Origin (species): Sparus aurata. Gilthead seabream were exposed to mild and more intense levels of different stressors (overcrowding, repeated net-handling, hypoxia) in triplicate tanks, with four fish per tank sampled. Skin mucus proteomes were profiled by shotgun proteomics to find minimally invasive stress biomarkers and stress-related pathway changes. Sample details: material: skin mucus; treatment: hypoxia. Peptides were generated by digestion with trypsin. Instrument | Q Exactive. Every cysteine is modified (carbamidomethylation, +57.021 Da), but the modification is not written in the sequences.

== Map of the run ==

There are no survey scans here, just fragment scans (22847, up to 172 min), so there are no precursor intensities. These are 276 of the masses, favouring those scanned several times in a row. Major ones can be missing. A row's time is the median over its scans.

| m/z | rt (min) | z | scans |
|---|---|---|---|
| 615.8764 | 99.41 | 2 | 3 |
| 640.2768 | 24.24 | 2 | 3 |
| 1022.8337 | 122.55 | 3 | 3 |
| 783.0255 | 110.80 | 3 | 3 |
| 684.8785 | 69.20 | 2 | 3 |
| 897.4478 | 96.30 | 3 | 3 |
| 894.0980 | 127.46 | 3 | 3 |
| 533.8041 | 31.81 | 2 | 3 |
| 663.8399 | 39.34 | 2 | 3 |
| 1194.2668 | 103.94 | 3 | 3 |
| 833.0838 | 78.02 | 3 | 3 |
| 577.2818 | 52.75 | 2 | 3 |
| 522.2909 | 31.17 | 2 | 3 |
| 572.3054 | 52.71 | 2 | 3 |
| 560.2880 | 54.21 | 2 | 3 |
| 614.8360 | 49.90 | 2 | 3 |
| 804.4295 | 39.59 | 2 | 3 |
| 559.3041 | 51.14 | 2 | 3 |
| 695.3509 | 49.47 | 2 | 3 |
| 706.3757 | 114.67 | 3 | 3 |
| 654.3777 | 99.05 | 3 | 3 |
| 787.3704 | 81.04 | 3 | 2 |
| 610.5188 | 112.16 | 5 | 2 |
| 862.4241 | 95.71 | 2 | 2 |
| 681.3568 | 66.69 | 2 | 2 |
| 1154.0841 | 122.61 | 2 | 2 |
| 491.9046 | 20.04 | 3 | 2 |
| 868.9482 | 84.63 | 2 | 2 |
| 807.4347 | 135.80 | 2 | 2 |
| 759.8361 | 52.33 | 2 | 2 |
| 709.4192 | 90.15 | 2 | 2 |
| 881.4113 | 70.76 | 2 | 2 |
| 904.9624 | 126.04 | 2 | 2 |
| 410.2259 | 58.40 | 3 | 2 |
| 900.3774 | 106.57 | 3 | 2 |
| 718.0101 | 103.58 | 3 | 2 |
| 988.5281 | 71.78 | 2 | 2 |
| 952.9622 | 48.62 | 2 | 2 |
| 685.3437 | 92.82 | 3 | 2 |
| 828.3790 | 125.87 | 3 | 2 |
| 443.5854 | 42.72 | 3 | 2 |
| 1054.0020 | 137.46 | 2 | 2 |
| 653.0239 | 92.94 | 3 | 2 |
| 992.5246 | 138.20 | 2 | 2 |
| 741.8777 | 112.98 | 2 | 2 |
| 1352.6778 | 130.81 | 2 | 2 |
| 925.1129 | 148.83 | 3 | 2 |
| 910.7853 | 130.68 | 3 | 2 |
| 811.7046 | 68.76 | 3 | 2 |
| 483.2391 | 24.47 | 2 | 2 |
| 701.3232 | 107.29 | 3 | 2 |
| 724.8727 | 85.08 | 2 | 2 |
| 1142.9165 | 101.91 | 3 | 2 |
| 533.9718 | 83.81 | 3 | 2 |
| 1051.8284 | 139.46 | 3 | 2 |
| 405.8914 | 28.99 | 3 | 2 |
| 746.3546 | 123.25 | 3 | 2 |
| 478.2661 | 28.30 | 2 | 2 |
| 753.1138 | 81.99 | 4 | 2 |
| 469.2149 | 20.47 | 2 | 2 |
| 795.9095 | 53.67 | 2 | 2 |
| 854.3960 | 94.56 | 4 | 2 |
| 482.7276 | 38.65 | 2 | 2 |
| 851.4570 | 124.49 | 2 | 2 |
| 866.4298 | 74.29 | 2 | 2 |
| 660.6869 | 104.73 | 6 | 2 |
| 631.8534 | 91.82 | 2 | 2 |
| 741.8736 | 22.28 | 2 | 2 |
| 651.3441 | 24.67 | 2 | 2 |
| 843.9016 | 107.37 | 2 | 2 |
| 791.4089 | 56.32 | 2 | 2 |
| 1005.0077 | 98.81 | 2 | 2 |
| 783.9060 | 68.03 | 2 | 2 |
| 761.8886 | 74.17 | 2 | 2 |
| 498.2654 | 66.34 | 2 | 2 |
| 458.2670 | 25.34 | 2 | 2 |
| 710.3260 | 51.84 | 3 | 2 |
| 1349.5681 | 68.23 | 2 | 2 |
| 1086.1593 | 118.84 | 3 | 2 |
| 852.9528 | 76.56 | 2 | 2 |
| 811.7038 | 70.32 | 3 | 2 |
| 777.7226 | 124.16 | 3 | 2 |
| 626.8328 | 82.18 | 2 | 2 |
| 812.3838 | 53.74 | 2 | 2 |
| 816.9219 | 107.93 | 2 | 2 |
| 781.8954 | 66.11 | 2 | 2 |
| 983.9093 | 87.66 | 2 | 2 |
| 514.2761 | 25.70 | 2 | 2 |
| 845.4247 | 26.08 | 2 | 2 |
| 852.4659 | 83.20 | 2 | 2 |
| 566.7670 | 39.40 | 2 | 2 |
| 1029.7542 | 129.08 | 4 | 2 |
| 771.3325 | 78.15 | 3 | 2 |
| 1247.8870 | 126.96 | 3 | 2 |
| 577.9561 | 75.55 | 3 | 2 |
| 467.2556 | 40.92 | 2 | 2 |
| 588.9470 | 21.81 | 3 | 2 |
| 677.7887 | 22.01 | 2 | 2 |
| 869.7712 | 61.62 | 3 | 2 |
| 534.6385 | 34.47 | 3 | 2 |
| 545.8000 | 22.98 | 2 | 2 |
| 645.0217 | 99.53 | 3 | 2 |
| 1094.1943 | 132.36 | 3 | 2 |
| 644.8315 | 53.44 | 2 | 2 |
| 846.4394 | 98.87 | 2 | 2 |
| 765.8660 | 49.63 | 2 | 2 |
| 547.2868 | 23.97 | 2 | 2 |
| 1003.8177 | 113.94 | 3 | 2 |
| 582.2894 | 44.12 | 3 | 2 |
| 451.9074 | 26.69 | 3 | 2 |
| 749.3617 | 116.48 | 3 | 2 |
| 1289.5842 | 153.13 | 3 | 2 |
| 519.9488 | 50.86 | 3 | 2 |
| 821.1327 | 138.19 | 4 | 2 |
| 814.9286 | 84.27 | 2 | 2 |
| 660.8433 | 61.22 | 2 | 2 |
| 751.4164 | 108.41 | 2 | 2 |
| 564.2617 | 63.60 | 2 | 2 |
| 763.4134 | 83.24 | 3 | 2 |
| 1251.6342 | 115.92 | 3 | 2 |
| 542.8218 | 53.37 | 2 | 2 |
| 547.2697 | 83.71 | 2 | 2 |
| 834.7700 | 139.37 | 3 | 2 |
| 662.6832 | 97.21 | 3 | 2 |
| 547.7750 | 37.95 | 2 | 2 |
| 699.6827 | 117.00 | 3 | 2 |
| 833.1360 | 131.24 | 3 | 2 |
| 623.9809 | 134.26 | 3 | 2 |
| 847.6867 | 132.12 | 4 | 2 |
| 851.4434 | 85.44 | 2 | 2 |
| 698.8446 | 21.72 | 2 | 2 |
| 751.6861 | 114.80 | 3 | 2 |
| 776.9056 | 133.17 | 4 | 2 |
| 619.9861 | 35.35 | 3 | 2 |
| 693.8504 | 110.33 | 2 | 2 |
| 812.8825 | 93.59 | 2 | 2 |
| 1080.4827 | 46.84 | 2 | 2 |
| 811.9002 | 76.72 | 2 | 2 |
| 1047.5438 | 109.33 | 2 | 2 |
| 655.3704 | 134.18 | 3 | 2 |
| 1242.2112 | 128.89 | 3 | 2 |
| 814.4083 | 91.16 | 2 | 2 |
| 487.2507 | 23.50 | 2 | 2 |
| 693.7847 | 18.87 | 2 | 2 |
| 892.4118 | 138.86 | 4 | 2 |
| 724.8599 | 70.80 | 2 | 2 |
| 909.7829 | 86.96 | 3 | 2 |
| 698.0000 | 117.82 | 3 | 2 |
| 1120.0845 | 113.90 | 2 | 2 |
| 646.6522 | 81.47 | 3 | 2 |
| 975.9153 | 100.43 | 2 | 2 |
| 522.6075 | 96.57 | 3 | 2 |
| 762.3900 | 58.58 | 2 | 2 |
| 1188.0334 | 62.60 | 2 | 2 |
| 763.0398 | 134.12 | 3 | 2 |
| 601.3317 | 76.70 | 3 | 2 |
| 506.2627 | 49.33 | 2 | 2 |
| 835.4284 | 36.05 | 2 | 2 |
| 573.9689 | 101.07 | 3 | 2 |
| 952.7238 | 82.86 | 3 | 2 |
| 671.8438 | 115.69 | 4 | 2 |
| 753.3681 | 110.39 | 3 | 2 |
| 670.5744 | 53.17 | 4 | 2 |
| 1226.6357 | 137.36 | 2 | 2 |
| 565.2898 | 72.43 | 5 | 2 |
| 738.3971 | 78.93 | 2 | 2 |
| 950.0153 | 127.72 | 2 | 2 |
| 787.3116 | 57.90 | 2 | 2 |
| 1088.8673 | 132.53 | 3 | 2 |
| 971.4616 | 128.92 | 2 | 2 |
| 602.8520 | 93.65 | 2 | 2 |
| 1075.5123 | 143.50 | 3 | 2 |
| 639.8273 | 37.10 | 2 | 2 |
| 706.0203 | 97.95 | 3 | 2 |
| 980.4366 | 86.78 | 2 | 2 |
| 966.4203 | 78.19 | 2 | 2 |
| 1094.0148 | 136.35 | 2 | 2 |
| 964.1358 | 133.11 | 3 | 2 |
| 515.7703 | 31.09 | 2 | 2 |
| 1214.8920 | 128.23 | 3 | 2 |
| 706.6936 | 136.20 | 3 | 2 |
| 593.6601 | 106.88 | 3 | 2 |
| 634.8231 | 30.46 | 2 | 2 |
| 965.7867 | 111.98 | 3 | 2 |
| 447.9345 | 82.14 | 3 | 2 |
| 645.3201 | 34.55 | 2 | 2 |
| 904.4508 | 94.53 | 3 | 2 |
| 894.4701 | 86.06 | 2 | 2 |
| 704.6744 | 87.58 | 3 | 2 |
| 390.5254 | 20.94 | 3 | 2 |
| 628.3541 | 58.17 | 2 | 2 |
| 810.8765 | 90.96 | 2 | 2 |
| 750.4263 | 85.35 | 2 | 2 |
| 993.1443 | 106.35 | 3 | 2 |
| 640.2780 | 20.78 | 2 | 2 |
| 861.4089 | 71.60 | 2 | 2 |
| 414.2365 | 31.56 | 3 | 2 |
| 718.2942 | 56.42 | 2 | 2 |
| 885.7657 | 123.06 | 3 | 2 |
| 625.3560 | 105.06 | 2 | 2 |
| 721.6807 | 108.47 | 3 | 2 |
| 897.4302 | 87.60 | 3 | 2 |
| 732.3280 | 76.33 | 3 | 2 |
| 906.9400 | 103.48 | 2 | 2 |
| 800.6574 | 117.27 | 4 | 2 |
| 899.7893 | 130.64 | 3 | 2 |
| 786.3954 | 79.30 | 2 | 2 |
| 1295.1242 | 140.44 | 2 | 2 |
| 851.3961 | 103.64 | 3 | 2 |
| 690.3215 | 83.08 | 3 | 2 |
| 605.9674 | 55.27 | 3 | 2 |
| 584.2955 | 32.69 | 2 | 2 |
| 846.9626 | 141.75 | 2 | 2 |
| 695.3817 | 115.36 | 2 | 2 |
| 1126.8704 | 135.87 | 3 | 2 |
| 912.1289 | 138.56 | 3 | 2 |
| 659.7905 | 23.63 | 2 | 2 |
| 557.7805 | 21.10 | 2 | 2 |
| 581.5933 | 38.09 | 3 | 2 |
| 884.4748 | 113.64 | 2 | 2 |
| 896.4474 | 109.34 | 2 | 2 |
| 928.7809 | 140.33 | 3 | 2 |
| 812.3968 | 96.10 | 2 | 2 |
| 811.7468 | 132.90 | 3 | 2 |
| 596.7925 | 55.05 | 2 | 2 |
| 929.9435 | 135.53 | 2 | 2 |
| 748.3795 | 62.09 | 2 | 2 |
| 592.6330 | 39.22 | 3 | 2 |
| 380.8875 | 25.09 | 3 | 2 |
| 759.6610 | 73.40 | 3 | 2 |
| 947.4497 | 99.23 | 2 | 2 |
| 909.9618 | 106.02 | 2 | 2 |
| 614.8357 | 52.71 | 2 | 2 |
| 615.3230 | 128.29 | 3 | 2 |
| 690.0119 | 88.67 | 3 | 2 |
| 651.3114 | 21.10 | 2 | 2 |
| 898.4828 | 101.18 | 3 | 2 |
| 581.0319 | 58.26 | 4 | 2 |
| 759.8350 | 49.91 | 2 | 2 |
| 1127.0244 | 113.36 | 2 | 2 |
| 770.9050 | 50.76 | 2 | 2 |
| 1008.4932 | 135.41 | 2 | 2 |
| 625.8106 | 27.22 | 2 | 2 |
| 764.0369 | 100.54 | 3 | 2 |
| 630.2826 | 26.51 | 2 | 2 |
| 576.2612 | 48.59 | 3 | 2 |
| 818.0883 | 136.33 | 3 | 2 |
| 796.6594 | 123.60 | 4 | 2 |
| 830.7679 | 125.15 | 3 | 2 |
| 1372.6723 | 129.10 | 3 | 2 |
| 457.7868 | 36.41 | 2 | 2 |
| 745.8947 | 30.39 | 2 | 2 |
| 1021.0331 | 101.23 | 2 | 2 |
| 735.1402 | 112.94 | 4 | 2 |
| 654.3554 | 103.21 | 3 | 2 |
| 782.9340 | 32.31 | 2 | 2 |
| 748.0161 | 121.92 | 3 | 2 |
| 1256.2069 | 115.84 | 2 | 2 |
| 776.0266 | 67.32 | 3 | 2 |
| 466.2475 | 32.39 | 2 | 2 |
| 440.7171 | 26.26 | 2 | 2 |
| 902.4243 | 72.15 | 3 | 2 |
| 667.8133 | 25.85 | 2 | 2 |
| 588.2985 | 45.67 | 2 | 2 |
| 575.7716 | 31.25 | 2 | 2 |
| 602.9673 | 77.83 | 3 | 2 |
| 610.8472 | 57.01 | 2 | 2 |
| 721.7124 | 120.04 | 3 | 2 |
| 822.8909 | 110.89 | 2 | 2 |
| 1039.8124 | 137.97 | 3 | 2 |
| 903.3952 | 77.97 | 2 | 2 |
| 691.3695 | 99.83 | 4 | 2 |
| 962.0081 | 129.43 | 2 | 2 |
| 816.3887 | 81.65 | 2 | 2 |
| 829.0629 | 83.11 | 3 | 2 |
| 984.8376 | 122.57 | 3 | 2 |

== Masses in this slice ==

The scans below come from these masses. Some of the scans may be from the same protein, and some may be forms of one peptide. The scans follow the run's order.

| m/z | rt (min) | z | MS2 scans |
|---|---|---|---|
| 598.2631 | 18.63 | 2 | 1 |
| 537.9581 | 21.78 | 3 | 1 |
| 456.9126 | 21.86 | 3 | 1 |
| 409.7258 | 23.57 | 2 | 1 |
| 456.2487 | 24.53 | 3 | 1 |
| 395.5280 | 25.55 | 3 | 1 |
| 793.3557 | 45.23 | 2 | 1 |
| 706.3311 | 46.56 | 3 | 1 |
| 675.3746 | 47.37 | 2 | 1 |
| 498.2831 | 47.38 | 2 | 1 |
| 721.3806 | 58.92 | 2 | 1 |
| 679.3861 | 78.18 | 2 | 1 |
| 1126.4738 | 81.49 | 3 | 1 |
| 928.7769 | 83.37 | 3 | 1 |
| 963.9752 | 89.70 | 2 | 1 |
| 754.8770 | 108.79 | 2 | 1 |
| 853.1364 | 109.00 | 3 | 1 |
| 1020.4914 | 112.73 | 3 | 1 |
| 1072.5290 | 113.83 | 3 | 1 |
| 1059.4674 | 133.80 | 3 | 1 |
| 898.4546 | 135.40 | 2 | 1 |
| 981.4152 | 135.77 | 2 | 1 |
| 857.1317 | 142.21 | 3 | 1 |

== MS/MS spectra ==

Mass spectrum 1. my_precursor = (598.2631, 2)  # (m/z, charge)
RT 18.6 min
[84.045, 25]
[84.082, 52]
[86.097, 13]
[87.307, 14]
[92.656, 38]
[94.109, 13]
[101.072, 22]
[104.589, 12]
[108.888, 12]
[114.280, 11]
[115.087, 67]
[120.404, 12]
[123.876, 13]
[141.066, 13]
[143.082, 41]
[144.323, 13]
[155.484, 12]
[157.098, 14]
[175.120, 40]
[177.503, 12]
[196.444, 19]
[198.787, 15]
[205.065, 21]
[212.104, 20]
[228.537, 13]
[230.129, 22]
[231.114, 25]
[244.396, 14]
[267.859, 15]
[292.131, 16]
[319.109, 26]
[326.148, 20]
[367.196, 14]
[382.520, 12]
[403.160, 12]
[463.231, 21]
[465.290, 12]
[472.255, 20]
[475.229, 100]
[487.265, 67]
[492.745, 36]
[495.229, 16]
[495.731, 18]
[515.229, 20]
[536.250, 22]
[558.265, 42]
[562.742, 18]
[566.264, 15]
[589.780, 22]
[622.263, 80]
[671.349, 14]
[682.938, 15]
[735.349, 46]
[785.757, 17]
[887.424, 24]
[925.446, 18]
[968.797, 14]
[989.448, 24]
Annotated peaks:
y1+ 175.120
y4+ 475.229
y5+ 622.263
y6+ 735.349
y11++ 562.742
b2+ 143.082
y5-CH4SO+ 558.265
y6-CH4SO+ 671.349
y10-CH4SO+ 989.448
a2+ 115.087
parent-CH4SO++ 566.264
internal M[Oxidation]GN 319.109
immonium E-H2O 84.045
immonium L/I 86.097
Candidate sequences:
1. AAGGGM[Oxidation]IM[Oxidation]GNER 99%
From: Keratin 18b (LOC115584132, A0A671XAV3) (or a close relative)

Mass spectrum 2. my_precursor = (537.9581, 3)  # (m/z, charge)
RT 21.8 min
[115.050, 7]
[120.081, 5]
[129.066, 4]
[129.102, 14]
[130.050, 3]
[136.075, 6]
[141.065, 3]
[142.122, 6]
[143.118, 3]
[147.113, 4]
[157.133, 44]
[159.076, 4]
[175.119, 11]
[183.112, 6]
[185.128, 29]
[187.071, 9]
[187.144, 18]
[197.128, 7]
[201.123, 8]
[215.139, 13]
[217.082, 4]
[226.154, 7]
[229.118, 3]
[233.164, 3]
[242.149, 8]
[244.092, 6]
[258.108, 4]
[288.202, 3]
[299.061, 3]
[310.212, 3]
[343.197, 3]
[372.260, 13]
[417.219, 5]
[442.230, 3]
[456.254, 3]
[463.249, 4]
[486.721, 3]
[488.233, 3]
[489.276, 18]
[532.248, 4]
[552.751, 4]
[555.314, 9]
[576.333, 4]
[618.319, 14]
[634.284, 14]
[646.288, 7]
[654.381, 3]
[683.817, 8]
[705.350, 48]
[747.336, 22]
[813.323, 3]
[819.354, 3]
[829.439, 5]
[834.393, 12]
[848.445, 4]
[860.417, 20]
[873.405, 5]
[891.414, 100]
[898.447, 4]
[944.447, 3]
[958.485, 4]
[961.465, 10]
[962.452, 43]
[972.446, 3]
Annotated peaks:
y1+ 147.113
y3+ 372.260
y7+ 829.439
y8+ 958.485
b4+ 442.230
b5+ 555.314
b6+ 654.381
b8+ 898.447
y1-H2O+ 129.102
Candidate sequences:
1. KSEPIVEDVQDPKK 90%
From: Regulator of chromosome condensation 1 (RCC1, A0A671W5U6)
Looks chimeric with: LAGESESNLR, charge 2, m/z 538.27; its peaks: y1+ 175.119, b2+ 185.128, b3+ 242.149, y2+ 288.202, y4+ 489.276, y5+ 618.319, y6+ 705.350, y7+ 834.393, y8+ 891.414, y9+ 962.452

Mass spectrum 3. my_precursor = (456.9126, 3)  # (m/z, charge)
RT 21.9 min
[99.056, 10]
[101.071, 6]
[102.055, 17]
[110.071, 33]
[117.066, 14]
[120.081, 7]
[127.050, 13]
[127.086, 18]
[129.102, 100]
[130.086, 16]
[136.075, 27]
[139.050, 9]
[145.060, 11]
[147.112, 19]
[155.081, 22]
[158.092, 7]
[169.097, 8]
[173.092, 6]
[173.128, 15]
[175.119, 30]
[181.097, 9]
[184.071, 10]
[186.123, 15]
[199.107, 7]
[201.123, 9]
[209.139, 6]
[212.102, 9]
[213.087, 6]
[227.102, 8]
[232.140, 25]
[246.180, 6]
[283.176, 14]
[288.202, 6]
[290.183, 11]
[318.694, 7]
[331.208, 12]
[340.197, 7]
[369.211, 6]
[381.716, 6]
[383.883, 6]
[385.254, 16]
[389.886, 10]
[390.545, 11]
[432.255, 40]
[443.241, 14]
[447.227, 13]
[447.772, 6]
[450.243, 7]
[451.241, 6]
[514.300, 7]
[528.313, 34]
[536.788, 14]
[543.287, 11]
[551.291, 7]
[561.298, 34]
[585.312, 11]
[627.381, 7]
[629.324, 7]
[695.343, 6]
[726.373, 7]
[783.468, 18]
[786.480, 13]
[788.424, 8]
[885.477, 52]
Annotated peaks:
y1+ 175.119
y2+ 232.140
y3+ 331.208
y4+ 432.255
y5+ 561.298
y8+ 788.424
y9+ 885.477
y9++ 443.241
y12+++ 389.886
b2+ 145.060
b9+ 695.343
y1-NH3+ 158.092
y5-H2O+ 543.287
b2-H2O+ 127.050
b3-H2O+ 184.071
a2+ 117.066
parent-NH3+++ 451.241
internal GPG 212.102
internal PGK 283.176
internal GPGK 340.197
immonium E 102.055
Candidate sequences:
1. GSGPGKPGGIETVGR 99%
From: ArfGAP with SH3 domain, ankyrin repeat and PH domain 2b (asap2b, A0A671VZ50)

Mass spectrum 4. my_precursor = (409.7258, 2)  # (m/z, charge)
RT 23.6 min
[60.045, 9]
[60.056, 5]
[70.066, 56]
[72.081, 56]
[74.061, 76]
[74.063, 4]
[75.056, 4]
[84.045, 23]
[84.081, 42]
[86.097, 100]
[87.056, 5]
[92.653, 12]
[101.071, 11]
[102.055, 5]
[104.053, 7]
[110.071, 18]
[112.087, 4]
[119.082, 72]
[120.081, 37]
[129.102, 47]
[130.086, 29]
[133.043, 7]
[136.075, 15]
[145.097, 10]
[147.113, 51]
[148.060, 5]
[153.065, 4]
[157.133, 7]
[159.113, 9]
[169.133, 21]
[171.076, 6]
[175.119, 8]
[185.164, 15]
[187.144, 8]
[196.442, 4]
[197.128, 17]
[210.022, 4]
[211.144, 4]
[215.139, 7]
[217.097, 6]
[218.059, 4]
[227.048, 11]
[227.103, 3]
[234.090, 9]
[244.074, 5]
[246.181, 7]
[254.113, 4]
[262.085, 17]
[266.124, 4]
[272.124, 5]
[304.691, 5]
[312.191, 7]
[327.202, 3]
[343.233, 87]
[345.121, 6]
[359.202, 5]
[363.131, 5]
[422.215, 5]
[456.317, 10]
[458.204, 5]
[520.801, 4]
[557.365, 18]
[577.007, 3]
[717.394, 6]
Annotated peaks:
y1+ 147.113
y2+ 246.181
y3+ 343.233
y4+ 456.317
y5+ 557.365
y6+ 717.394
y6++ 359.202
b2+ 262.085
b3+ 363.131
y1-H2O+ 129.102
y1-NH3+ 130.086
b2-H2O+ 244.074
b3-H2O+ 345.121
b4-H2O+ 458.204
a1+ 74.061
a2+ 234.090
internal PV-CO 169.133
internal TL-CO 187.144
internal PV 197.128
internal LP 211.144
internal TL 215.139
internal TLP 312.191
immonium P 70.066
immonium V 72.081
immonium K-NH3 84.081
immonium L/I 86.097
immonium C(cam) 133.043
Candidate sequences:
1. TCTLPVK 99%
From: Regulator of chromosome condensation 1 (RCC1, A0A671W5U6)

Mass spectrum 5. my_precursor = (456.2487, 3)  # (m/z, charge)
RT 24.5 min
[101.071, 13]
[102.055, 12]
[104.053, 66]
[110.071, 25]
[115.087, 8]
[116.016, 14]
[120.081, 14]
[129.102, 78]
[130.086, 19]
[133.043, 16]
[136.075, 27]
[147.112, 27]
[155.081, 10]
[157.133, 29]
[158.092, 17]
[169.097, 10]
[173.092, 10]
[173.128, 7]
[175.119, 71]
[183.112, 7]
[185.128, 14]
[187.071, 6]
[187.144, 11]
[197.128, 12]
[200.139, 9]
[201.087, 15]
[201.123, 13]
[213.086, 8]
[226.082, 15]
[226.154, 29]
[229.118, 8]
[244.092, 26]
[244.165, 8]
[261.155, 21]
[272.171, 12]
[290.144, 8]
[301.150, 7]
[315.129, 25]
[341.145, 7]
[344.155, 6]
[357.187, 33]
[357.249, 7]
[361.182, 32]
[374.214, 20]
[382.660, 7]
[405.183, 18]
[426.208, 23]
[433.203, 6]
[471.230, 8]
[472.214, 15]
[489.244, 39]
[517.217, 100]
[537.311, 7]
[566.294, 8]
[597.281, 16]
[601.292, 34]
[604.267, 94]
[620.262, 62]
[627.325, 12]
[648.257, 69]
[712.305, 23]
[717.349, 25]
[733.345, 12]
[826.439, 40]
Annotated peaks:
y1+ 147.112
y2+ 261.155
y4+ 433.203
y6+ 601.292
y6++ 301.150
y8+ 826.439
y12++ 627.325
b2+ 185.128
y1-H2O+ 129.102
y1-NH3+ 130.086
a2+ 157.133
immonium E 102.055
Candidate sequences:
1. LAENLPKPAGDNK 90%
From: a variant or close relative of Transcription factor BTF3 (BTF3, A0A671VZR6)
Looks chimeric with: RAECMLDQADR, charge 3, m/z 455.54; its peaks: y1+ 175.119, y2+ 290.144, b3+ 357.187, y3+ 361.182, b4+ 517.217, y5+ 604.267, b5+ 648.257, y6+ 717.349

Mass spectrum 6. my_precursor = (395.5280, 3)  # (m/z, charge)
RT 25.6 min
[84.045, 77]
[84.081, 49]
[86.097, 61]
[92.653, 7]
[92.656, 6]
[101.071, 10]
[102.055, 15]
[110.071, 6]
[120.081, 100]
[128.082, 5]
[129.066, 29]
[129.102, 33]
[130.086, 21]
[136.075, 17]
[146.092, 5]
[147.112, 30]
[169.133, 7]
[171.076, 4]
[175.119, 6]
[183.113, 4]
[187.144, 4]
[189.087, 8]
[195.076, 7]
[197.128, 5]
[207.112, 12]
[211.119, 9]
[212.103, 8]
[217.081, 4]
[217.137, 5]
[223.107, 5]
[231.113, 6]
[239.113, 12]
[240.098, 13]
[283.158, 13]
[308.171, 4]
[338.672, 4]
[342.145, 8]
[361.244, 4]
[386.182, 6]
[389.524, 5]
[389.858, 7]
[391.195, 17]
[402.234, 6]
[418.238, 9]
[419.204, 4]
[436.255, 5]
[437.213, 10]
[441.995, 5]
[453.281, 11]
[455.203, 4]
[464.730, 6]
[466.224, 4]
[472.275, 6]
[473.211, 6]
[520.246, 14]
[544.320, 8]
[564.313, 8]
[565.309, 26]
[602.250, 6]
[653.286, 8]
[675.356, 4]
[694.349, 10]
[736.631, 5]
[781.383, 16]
Annotated peaks:
y1+ 147.112
y3+ 418.238
y4+ 565.309
y4++ 283.158
y5+ 694.349
y6+ 781.383
y6++ 391.195
y7++ 464.730
y1-H2O+ 129.102
y1-NH3+ 130.086
y5-H2O++ 338.672
y8-NH3++ 520.246
b2-H2O+ 239.113
b2-NH3+ 240.098
b3-H2O+ 386.182
b4-H2O+ 473.211
b5-H2O+ 602.250
a1+ 101.071
parent-H2O+++ 389.524
internal FRD 419.204
immonium E-H2O 84.045
immonium K-NH3 84.081
immonium E 102.055
immonium F 120.081
Candidate sequences:
1. QQFSEFRDK 99%
From: Calumenin a (CALU, A0A671UDV4)

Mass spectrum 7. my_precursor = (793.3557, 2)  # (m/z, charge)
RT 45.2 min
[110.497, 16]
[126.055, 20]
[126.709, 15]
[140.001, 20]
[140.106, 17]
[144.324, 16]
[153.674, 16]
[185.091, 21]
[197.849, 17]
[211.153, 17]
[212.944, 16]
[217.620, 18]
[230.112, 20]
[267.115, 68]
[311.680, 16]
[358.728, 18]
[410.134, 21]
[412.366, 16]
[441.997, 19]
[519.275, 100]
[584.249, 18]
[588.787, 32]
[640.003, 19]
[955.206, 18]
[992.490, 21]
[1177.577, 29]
Annotated peaks:
y5+ 519.275
y10+ 992.490
y12++ 588.787
b3+ 410.134
a2+ 267.115
Candidate sequences:
1. MYDPSGDSTIPSTSK 60%
From: Nucleolar protein 58 (NOP58, A0A671Z2K8), if the peptide is right

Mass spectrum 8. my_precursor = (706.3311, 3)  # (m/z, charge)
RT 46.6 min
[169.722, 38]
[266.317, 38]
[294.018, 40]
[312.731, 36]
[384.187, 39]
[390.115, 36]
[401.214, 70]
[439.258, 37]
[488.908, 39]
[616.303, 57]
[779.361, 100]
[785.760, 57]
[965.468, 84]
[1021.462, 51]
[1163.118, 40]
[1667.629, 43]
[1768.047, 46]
Annotated peaks:
y3+ 401.214
y5+ 616.303
y6+ 779.361
y8+ 965.468
b9+ 1021.462
y3-NH3+ 384.187
Candidate sequences:
1. LNEHGVNQEMSVYNTPER 90%
From: Vitellogenin domain-containing protein (apobb.1, A0A671W5I3)

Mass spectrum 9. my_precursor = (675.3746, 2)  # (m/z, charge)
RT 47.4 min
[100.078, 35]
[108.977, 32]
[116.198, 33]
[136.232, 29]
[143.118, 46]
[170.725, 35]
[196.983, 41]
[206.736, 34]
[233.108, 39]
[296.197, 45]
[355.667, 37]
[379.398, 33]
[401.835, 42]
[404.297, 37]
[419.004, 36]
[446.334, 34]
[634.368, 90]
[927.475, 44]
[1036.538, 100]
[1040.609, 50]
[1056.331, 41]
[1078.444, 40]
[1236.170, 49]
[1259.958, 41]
Annotated peaks:
y5+ 634.368
y9+ 1036.538
b3-H2O+ 296.197
Candidate sequences:
1. ITVSSEVPFSKR 60%
From: Large ribosomal subunit protein eL22 (A0A671VHW6), if the peptide is right

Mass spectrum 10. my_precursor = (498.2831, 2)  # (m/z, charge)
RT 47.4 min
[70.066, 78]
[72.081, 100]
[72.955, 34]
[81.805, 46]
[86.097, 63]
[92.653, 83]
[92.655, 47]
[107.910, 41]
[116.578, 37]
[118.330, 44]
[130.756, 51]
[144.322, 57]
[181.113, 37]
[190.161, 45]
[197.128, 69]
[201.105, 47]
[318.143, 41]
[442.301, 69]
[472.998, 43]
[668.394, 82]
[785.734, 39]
Annotated peaks:
y4+ 442.301
y6+ 668.394
b2+ 197.128
immonium P 70.066
immonium V 72.081
Candidate sequences:
1. VPMPEPVVK 90%
From: Regulator of chromosome condensation 1 (RCC1, A0A671W5U6)

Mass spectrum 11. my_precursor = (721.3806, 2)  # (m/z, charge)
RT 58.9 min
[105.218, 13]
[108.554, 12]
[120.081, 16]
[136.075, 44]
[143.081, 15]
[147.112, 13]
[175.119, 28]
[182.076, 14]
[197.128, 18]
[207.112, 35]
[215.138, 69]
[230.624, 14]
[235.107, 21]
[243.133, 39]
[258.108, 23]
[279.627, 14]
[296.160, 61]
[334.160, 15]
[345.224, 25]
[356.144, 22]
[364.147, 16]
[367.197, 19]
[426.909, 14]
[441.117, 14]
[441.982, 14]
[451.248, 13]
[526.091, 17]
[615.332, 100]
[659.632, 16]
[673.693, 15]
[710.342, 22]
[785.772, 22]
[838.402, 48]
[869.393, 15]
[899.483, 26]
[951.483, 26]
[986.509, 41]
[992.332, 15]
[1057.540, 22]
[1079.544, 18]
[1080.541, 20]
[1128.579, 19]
Annotated peaks:
y1+ 147.112
y5+ 615.332
y8+ 899.483
y9+ 986.509
y10+ 1057.540
y11+ 1128.579
b2+ 243.133
b3-H2O+ 296.160
b4-H2O+ 367.197
b8-H2O+ 710.342
a2+ 215.138
internal AA 143.081
internal VP 197.128
internal PEE 356.144
Candidate sequences:
1. EIAAASANVPEELK 99%
From: D-arabinitol 2-dehydrogenase [ribulose-forming] (zgc:113054, A0A671XCN7)
Looks chimeric with: AYEQIQFSEATR, charge 2, m/z 721.85; its peaks: y1+ 175.119, b2+ 235.107, b3+ 364.147, y7+ 838.402, y8+ 951.483, y9+ 1079.544

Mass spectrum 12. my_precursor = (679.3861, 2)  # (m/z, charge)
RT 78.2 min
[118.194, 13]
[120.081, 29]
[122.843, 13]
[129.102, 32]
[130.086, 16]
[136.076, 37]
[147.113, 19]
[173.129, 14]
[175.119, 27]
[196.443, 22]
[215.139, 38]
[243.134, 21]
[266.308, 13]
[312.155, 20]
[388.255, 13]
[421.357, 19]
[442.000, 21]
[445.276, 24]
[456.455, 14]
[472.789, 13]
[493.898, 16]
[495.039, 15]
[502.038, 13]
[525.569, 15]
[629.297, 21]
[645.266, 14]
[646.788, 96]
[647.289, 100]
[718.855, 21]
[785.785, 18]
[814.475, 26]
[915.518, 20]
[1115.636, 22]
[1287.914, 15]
Annotated peaks:
y1+ 147.113
y3+ 388.255
y4+ 445.276
y8+ 814.475
y9+ 915.518
y11+ 1115.636
b2+ 243.134
y1-H2O+ 129.102
y1-NH3+ 130.086
b3-H2O+ 312.155
a2+ 215.139
Candidate sequences:
1. IESLTGQLAGLQK 99%
From: Lamin B1 (LMNB1, A0A671VN47)

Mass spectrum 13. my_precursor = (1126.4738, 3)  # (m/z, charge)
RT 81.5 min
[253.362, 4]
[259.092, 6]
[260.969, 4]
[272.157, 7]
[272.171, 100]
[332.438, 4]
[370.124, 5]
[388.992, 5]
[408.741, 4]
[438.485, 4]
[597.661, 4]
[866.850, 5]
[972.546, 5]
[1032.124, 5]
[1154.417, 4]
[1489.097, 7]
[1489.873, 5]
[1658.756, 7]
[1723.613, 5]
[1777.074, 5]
Annotated peaks:
y2+ 272.171
y14+ 1658.756
y26++ 1489.097
b3+ 272.157
internal EE 259.092
Candidate sequences:
1. TAVEEEAEEEDDSGVEATEEDLYHQQGDPR 60%
From: Lamin B1 (LMNB1, A0A671VN47), if the peptide is right

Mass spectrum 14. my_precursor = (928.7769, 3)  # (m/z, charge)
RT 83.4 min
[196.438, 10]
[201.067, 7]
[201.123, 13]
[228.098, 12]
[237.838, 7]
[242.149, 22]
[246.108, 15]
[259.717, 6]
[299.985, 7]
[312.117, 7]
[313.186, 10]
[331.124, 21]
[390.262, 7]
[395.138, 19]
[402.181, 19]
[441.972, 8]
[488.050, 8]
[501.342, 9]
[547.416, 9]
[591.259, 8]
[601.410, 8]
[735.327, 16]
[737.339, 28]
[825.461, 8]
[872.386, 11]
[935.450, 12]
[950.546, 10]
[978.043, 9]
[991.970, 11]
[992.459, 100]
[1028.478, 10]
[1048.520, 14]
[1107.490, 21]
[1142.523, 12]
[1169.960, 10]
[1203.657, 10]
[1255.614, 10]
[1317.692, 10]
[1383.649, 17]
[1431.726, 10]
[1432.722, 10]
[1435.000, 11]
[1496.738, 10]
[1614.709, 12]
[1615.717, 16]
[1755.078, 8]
Annotated peaks:
y7+ 735.327
y8+ 872.386
y10+ 1028.478
y11+ 1142.523
y12+ 1255.614
y13+ 1383.649
y14+ 1496.738
y19++ 991.970
y20++ 1048.520
b3+ 246.108
b3-H2O+ 228.098
internal SQD 331.124
Candidate sequences:
1. SASISQDLNGPMSLQLNGVHGNSTNDK 90%
From: Si:ch211-243g18.2 (si:ch211-243g18.2, A0A671XZM5)

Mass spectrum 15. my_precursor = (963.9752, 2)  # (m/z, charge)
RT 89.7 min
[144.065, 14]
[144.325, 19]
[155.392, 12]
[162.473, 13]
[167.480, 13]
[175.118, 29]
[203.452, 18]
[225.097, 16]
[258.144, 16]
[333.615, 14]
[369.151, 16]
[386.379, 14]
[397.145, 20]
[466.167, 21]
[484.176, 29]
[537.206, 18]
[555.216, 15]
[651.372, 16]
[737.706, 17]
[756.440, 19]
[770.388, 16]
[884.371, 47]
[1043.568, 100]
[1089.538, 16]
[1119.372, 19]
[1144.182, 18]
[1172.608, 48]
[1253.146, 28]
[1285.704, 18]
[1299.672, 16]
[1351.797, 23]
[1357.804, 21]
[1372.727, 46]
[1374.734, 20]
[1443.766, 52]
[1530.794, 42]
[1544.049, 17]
Annotated peaks:
y1+ 175.118
y9+ 1043.568
y10+ 1172.608
y11+ 1285.704
y12+ 1372.727
y13+ 1443.766
y14+ 1530.794
b4+ 397.145
b5+ 484.176
b6+ 555.216
b9+ 884.371
b5-H2O+ 466.167
b6-H2O+ 537.206
a4+ 369.151
internal HS 225.097
Candidate sequences:
1. GSDHSASLEPSELTELVR 90%
From: N-acetylneuraminate-9-phosphate synthase (NANS, A0A671UX62)

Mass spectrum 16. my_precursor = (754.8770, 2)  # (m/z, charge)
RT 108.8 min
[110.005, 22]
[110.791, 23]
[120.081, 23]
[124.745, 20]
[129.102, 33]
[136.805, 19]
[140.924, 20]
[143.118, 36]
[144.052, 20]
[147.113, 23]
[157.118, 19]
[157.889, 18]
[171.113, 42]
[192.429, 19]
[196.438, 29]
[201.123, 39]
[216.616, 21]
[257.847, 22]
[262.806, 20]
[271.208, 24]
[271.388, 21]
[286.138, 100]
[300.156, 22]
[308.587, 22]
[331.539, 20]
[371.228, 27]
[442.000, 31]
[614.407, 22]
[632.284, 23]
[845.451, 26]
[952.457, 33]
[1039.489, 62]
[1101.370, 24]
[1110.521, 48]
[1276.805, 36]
Annotated peaks:
y1+ 147.113
y8+ 952.457
y9+ 1039.489
y10+ 1110.521
b2+ 171.113
b3+ 286.138
y1-H2O+ 129.102
y3-H2O+ 371.228
a2+ 143.118
internal DIA 300.156
Candidate sequences:
1. AVDIASGLDDYLEK 90%
From: D-arabinitol 2-dehydrogenase [ribulose-forming] (zgc:113054, A0A671XCN7)

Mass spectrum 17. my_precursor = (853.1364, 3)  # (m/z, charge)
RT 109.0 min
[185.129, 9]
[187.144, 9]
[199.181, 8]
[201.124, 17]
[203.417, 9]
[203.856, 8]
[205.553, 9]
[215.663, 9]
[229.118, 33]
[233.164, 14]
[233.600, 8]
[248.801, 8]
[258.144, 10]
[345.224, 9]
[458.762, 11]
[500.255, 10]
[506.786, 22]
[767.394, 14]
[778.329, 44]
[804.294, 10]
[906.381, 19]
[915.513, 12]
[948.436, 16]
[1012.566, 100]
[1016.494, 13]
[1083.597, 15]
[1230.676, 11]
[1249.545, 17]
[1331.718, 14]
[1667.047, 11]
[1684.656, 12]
Annotated peaks:
y8+ 915.513
y9+ 1012.566
y9++ 506.786
y10+ 1083.597
y11+ 1230.676
y12+ 1331.718
b2+ 229.118
a2+ 201.124
internal TGV 258.144
internal PGM[Oxidation]VV 500.255
Candidate sequences:
1. VETGVLKPGM[Oxidation]VVTFAPPQLTTEVK 90%
From: Elongation factor 1-alpha (LOC115578802, A0A671YVJ2)

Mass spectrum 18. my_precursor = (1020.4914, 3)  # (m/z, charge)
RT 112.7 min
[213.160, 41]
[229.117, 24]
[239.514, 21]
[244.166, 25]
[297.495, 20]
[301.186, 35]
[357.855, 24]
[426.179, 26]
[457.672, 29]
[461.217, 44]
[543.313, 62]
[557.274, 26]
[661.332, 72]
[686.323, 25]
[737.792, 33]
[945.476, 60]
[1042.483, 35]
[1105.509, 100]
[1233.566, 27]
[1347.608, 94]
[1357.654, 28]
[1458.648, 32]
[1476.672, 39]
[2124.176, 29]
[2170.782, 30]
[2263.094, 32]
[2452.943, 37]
Annotated peaks:
y2+ 244.166
y3+ 301.186
y4+ 461.217
y6+ 661.332
y10+ 945.476
y11+ 1105.509
y12+ 1233.566
y14+ 1347.608
b2+ 213.160
b5+ 543.313
b12+ 1357.654
y5-NH3+ 557.274
y15-NH3+ 1458.648
internal EV 229.117
Candidate sequences:
1. IVTTQPCSVIEEVQQGGQCGGGLSLCGPK 90%
From: Gasdermin Eb (GSDME, A0A671UVK0)

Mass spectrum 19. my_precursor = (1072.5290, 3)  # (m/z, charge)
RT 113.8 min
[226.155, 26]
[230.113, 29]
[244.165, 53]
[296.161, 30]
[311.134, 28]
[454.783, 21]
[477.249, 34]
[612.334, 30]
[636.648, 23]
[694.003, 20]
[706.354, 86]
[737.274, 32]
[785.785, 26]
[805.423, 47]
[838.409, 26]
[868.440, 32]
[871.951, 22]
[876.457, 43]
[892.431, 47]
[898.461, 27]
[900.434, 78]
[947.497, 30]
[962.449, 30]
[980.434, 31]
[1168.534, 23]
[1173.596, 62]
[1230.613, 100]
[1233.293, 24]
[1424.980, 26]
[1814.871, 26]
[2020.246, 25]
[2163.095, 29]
Annotated peaks:
y4+ 477.249
y6+ 706.354
y7+ 805.423
y8+ 876.457
y9+ 947.497
y11+ 1173.596
y12+ 1230.613
b3+ 230.113
b7-H2O+ 612.334
Candidate sequences:
1. ASAVSTILGLQDTQQDTQQGPEAAVTQGCIK 90%
From: Si:dkeyp-69e1.8 (si:dkeyp-69e1.8, A0A671YPB5)

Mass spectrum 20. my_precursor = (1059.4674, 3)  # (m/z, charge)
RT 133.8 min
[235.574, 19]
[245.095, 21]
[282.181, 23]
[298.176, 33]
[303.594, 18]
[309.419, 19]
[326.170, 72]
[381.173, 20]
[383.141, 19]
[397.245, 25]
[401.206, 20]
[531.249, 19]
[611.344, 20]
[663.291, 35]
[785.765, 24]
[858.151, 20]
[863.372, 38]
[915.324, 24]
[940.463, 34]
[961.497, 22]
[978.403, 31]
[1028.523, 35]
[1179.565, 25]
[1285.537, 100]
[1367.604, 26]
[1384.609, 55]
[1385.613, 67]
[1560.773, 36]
Annotated peaks:
y6+ 663.291
y8+ 863.372
y9+ 978.403
b3+ 282.181
b9+ 940.463
b12+ 1285.537
b13+ 1384.609
internal PDL 326.170
internal ATVE 401.206
b13+ 13C 1385.613
Candidate sequences:
1. APIATVEEEDDDVPDLVENFDEASKDEAN 90%
From: Transcription factor BTF3 (BTF3, A0A671VZR6)

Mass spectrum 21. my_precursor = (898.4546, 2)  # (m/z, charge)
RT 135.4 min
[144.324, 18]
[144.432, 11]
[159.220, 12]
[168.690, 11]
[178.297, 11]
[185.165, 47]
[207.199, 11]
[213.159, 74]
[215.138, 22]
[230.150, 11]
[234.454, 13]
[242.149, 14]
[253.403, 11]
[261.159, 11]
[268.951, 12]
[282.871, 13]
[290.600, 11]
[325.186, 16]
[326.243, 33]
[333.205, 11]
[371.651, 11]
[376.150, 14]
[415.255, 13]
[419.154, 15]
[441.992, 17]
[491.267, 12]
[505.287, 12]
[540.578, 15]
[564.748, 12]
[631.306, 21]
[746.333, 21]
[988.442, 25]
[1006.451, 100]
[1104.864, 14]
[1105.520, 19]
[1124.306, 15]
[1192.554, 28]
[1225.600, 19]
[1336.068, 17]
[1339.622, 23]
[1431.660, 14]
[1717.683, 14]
Annotated peaks:
y5+ 631.306
y6+ 746.333
y8+ 1006.451
y9+ 1105.520
y10+ 1192.554
y11+ 1339.622
b2+ 213.159
b3+ 326.243
y8-H2O+ 988.442
a2+ 185.165
internal PYD 376.150
internal VIMF 491.267
Candidate sequences:
1. LVIMFSVPYDYGTYK 99%
From: Echotoxin-2-like (LOC115571285, A0A671XIL3)

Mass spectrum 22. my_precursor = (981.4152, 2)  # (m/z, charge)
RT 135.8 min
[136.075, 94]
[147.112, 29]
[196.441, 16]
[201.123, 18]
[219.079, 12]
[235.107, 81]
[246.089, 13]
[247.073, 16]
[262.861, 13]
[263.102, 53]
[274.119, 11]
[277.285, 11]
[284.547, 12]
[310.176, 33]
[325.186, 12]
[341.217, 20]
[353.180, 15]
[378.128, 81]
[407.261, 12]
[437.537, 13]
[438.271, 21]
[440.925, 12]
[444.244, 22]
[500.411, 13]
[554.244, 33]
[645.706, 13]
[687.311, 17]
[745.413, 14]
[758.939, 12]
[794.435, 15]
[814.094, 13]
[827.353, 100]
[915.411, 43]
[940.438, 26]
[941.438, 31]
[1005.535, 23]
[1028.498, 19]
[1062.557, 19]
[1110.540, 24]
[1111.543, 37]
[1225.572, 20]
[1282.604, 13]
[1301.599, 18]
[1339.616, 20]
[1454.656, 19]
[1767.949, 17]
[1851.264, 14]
Annotated peaks:
y1+ 147.112
y2+ 310.176
y4+ 554.244
y6+ 827.353
y7+ 940.438
y9+ 1110.540
y10+ 1225.572
y11+ 1339.616
b2+ 263.102
b3+ 378.128
a2+ 235.107
internal IS 201.123
internal DM-CO 219.079
internal MN 246.089
internal DM 247.073
internal SW 274.119
immonium Y 136.075
Candidate sequences:
1. DFDMNNDGLISWDEYK 99%
From: Calumenin a (CALU, A0A671UDV4)

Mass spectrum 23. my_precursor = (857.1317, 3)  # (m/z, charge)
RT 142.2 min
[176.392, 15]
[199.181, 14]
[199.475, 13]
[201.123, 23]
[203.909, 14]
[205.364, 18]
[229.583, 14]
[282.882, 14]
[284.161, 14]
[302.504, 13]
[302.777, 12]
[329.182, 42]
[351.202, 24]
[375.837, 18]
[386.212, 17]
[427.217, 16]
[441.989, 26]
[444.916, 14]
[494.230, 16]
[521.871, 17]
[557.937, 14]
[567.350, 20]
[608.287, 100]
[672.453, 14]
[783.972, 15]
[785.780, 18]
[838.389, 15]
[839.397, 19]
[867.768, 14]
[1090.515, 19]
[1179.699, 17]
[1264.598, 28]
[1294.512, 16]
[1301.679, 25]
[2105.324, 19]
Annotated peaks:
y3+ 351.202
y5+ 608.287
y7+ 838.389
y11+ 1264.598
b2+ 201.123
b3+ 329.182
internal IPSE 427.217
internal PDIKL 567.350
Candidate sequences:
1. SLQVPDIKLPTIPSELMVPCFGK 90%
From: Vitellogenin domain-containing protein (apobb.1, A0A671W5I3)

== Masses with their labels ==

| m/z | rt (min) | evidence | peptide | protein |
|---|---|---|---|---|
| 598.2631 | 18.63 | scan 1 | AAGGGM[Oxidation]IM[Oxidation]GNER | Keratin 18b (A0A671XAV3) (or a close relative) |
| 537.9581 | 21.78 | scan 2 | KSEPIVEDVQDPKK | RCC1 |
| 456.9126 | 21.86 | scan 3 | GSGPGKPGGIETVGR | asap2b |
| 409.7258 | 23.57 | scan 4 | TCTLPVK | RCC1 |
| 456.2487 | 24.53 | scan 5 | LAENLPKPAGDNK | a variant or close relative of BTF3 |
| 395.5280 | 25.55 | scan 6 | QQFSEFRDK | CALU |
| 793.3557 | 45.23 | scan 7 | MYDPSGDSTIPSTSK (uncertain) | NOP58, if the peptide is right |
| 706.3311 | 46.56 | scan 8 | LNEHGVNQEMSVYNTPER | apobb.1 |
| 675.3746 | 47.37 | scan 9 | ITVSSEVPFSKR (uncertain) | Large ribosomal subunit protein eL22 (A0A671VHW6), if the peptide is right |
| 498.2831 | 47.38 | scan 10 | VPMPEPVVK | RCC1 |
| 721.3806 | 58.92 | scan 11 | EIAAASANVPEELK | D-arabinitol 2-dehydrogenase [ribulose-forming] (A0A671XCN7) |
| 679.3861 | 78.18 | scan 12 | IESLTGQLAGLQK | LMNB1 |
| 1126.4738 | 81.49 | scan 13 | TAVEEEAEEEDDSGVEATEEDLYHQQGDPR (uncertain) | LMNB1, if the peptide is right |
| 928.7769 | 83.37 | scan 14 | SASISQDLNGPMSLQLNGVHGNSTNDK | si:ch211-243g18.2 |
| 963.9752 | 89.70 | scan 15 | GSDHSASLEPSELTELVR | NANS |
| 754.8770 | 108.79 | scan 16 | AVDIASGLDDYLEK | D-arabinitol 2-dehydrogenase [ribulose-forming] (A0A671XCN7) |
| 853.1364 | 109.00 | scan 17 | VETGVLKPGM[Oxidation]VVTFAPPQLTTEVK | Elongation factor 1-alpha (A0A671YVJ2) |
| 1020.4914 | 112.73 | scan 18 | IVTTQPCSVIEEVQQGGQCGGGLSLCGPK | GSDME |
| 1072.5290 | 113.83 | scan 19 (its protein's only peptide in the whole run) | ASAVSTILGLQDTQQDTQQGPEAAVTQGCIK | si:dkeyp-69e1.8 (rests on one peptide) |
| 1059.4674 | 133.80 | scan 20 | APIATVEEEDDDVPDLVENFDEASKDEAN | BTF3 |
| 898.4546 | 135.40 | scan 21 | LVIMFSVPYDYGTYK | Echotoxin-2-like (A0A671XIL3) |
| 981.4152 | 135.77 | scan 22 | DFDMNNDGLISWDEYK | CALU |
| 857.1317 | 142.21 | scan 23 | SLQVPDIKLPTIPSELMVPCFGK | apobb.1 |

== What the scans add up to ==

- Scans 2, 4 and 10: 3 peptides of Regulator of chromosome condensation 1 (RCC1, A0A671W5U6). These scans cover residues 11-24 and 163-178 of its 424 residues.
- Scans 5 and 20: 2 peptides of Transcription factor BTF3 (BTF3, A0A671VZR6) or of its close relatives.
- Scans 6 and 22: 2 peptides of Calumenin a (CALU, A0A671UDV4). These scans cover residues 115-130 and 235-243 of its 315 residues.
- Scans 8 and 23: 2 peptides of Vitellogenin domain-containing protein (apobb.1, A0A671W5I3). These scans cover residues 1848-1865 and 2527-2549 of its 3765 residues.
- Scans 11 and 16: 2 peptides of D-arabinitol 2-dehydrogenase [ribulose-forming] (zgc:113054, A0A671XCN7). These scans cover residues 23-36 and 42-55 of its 551 residues.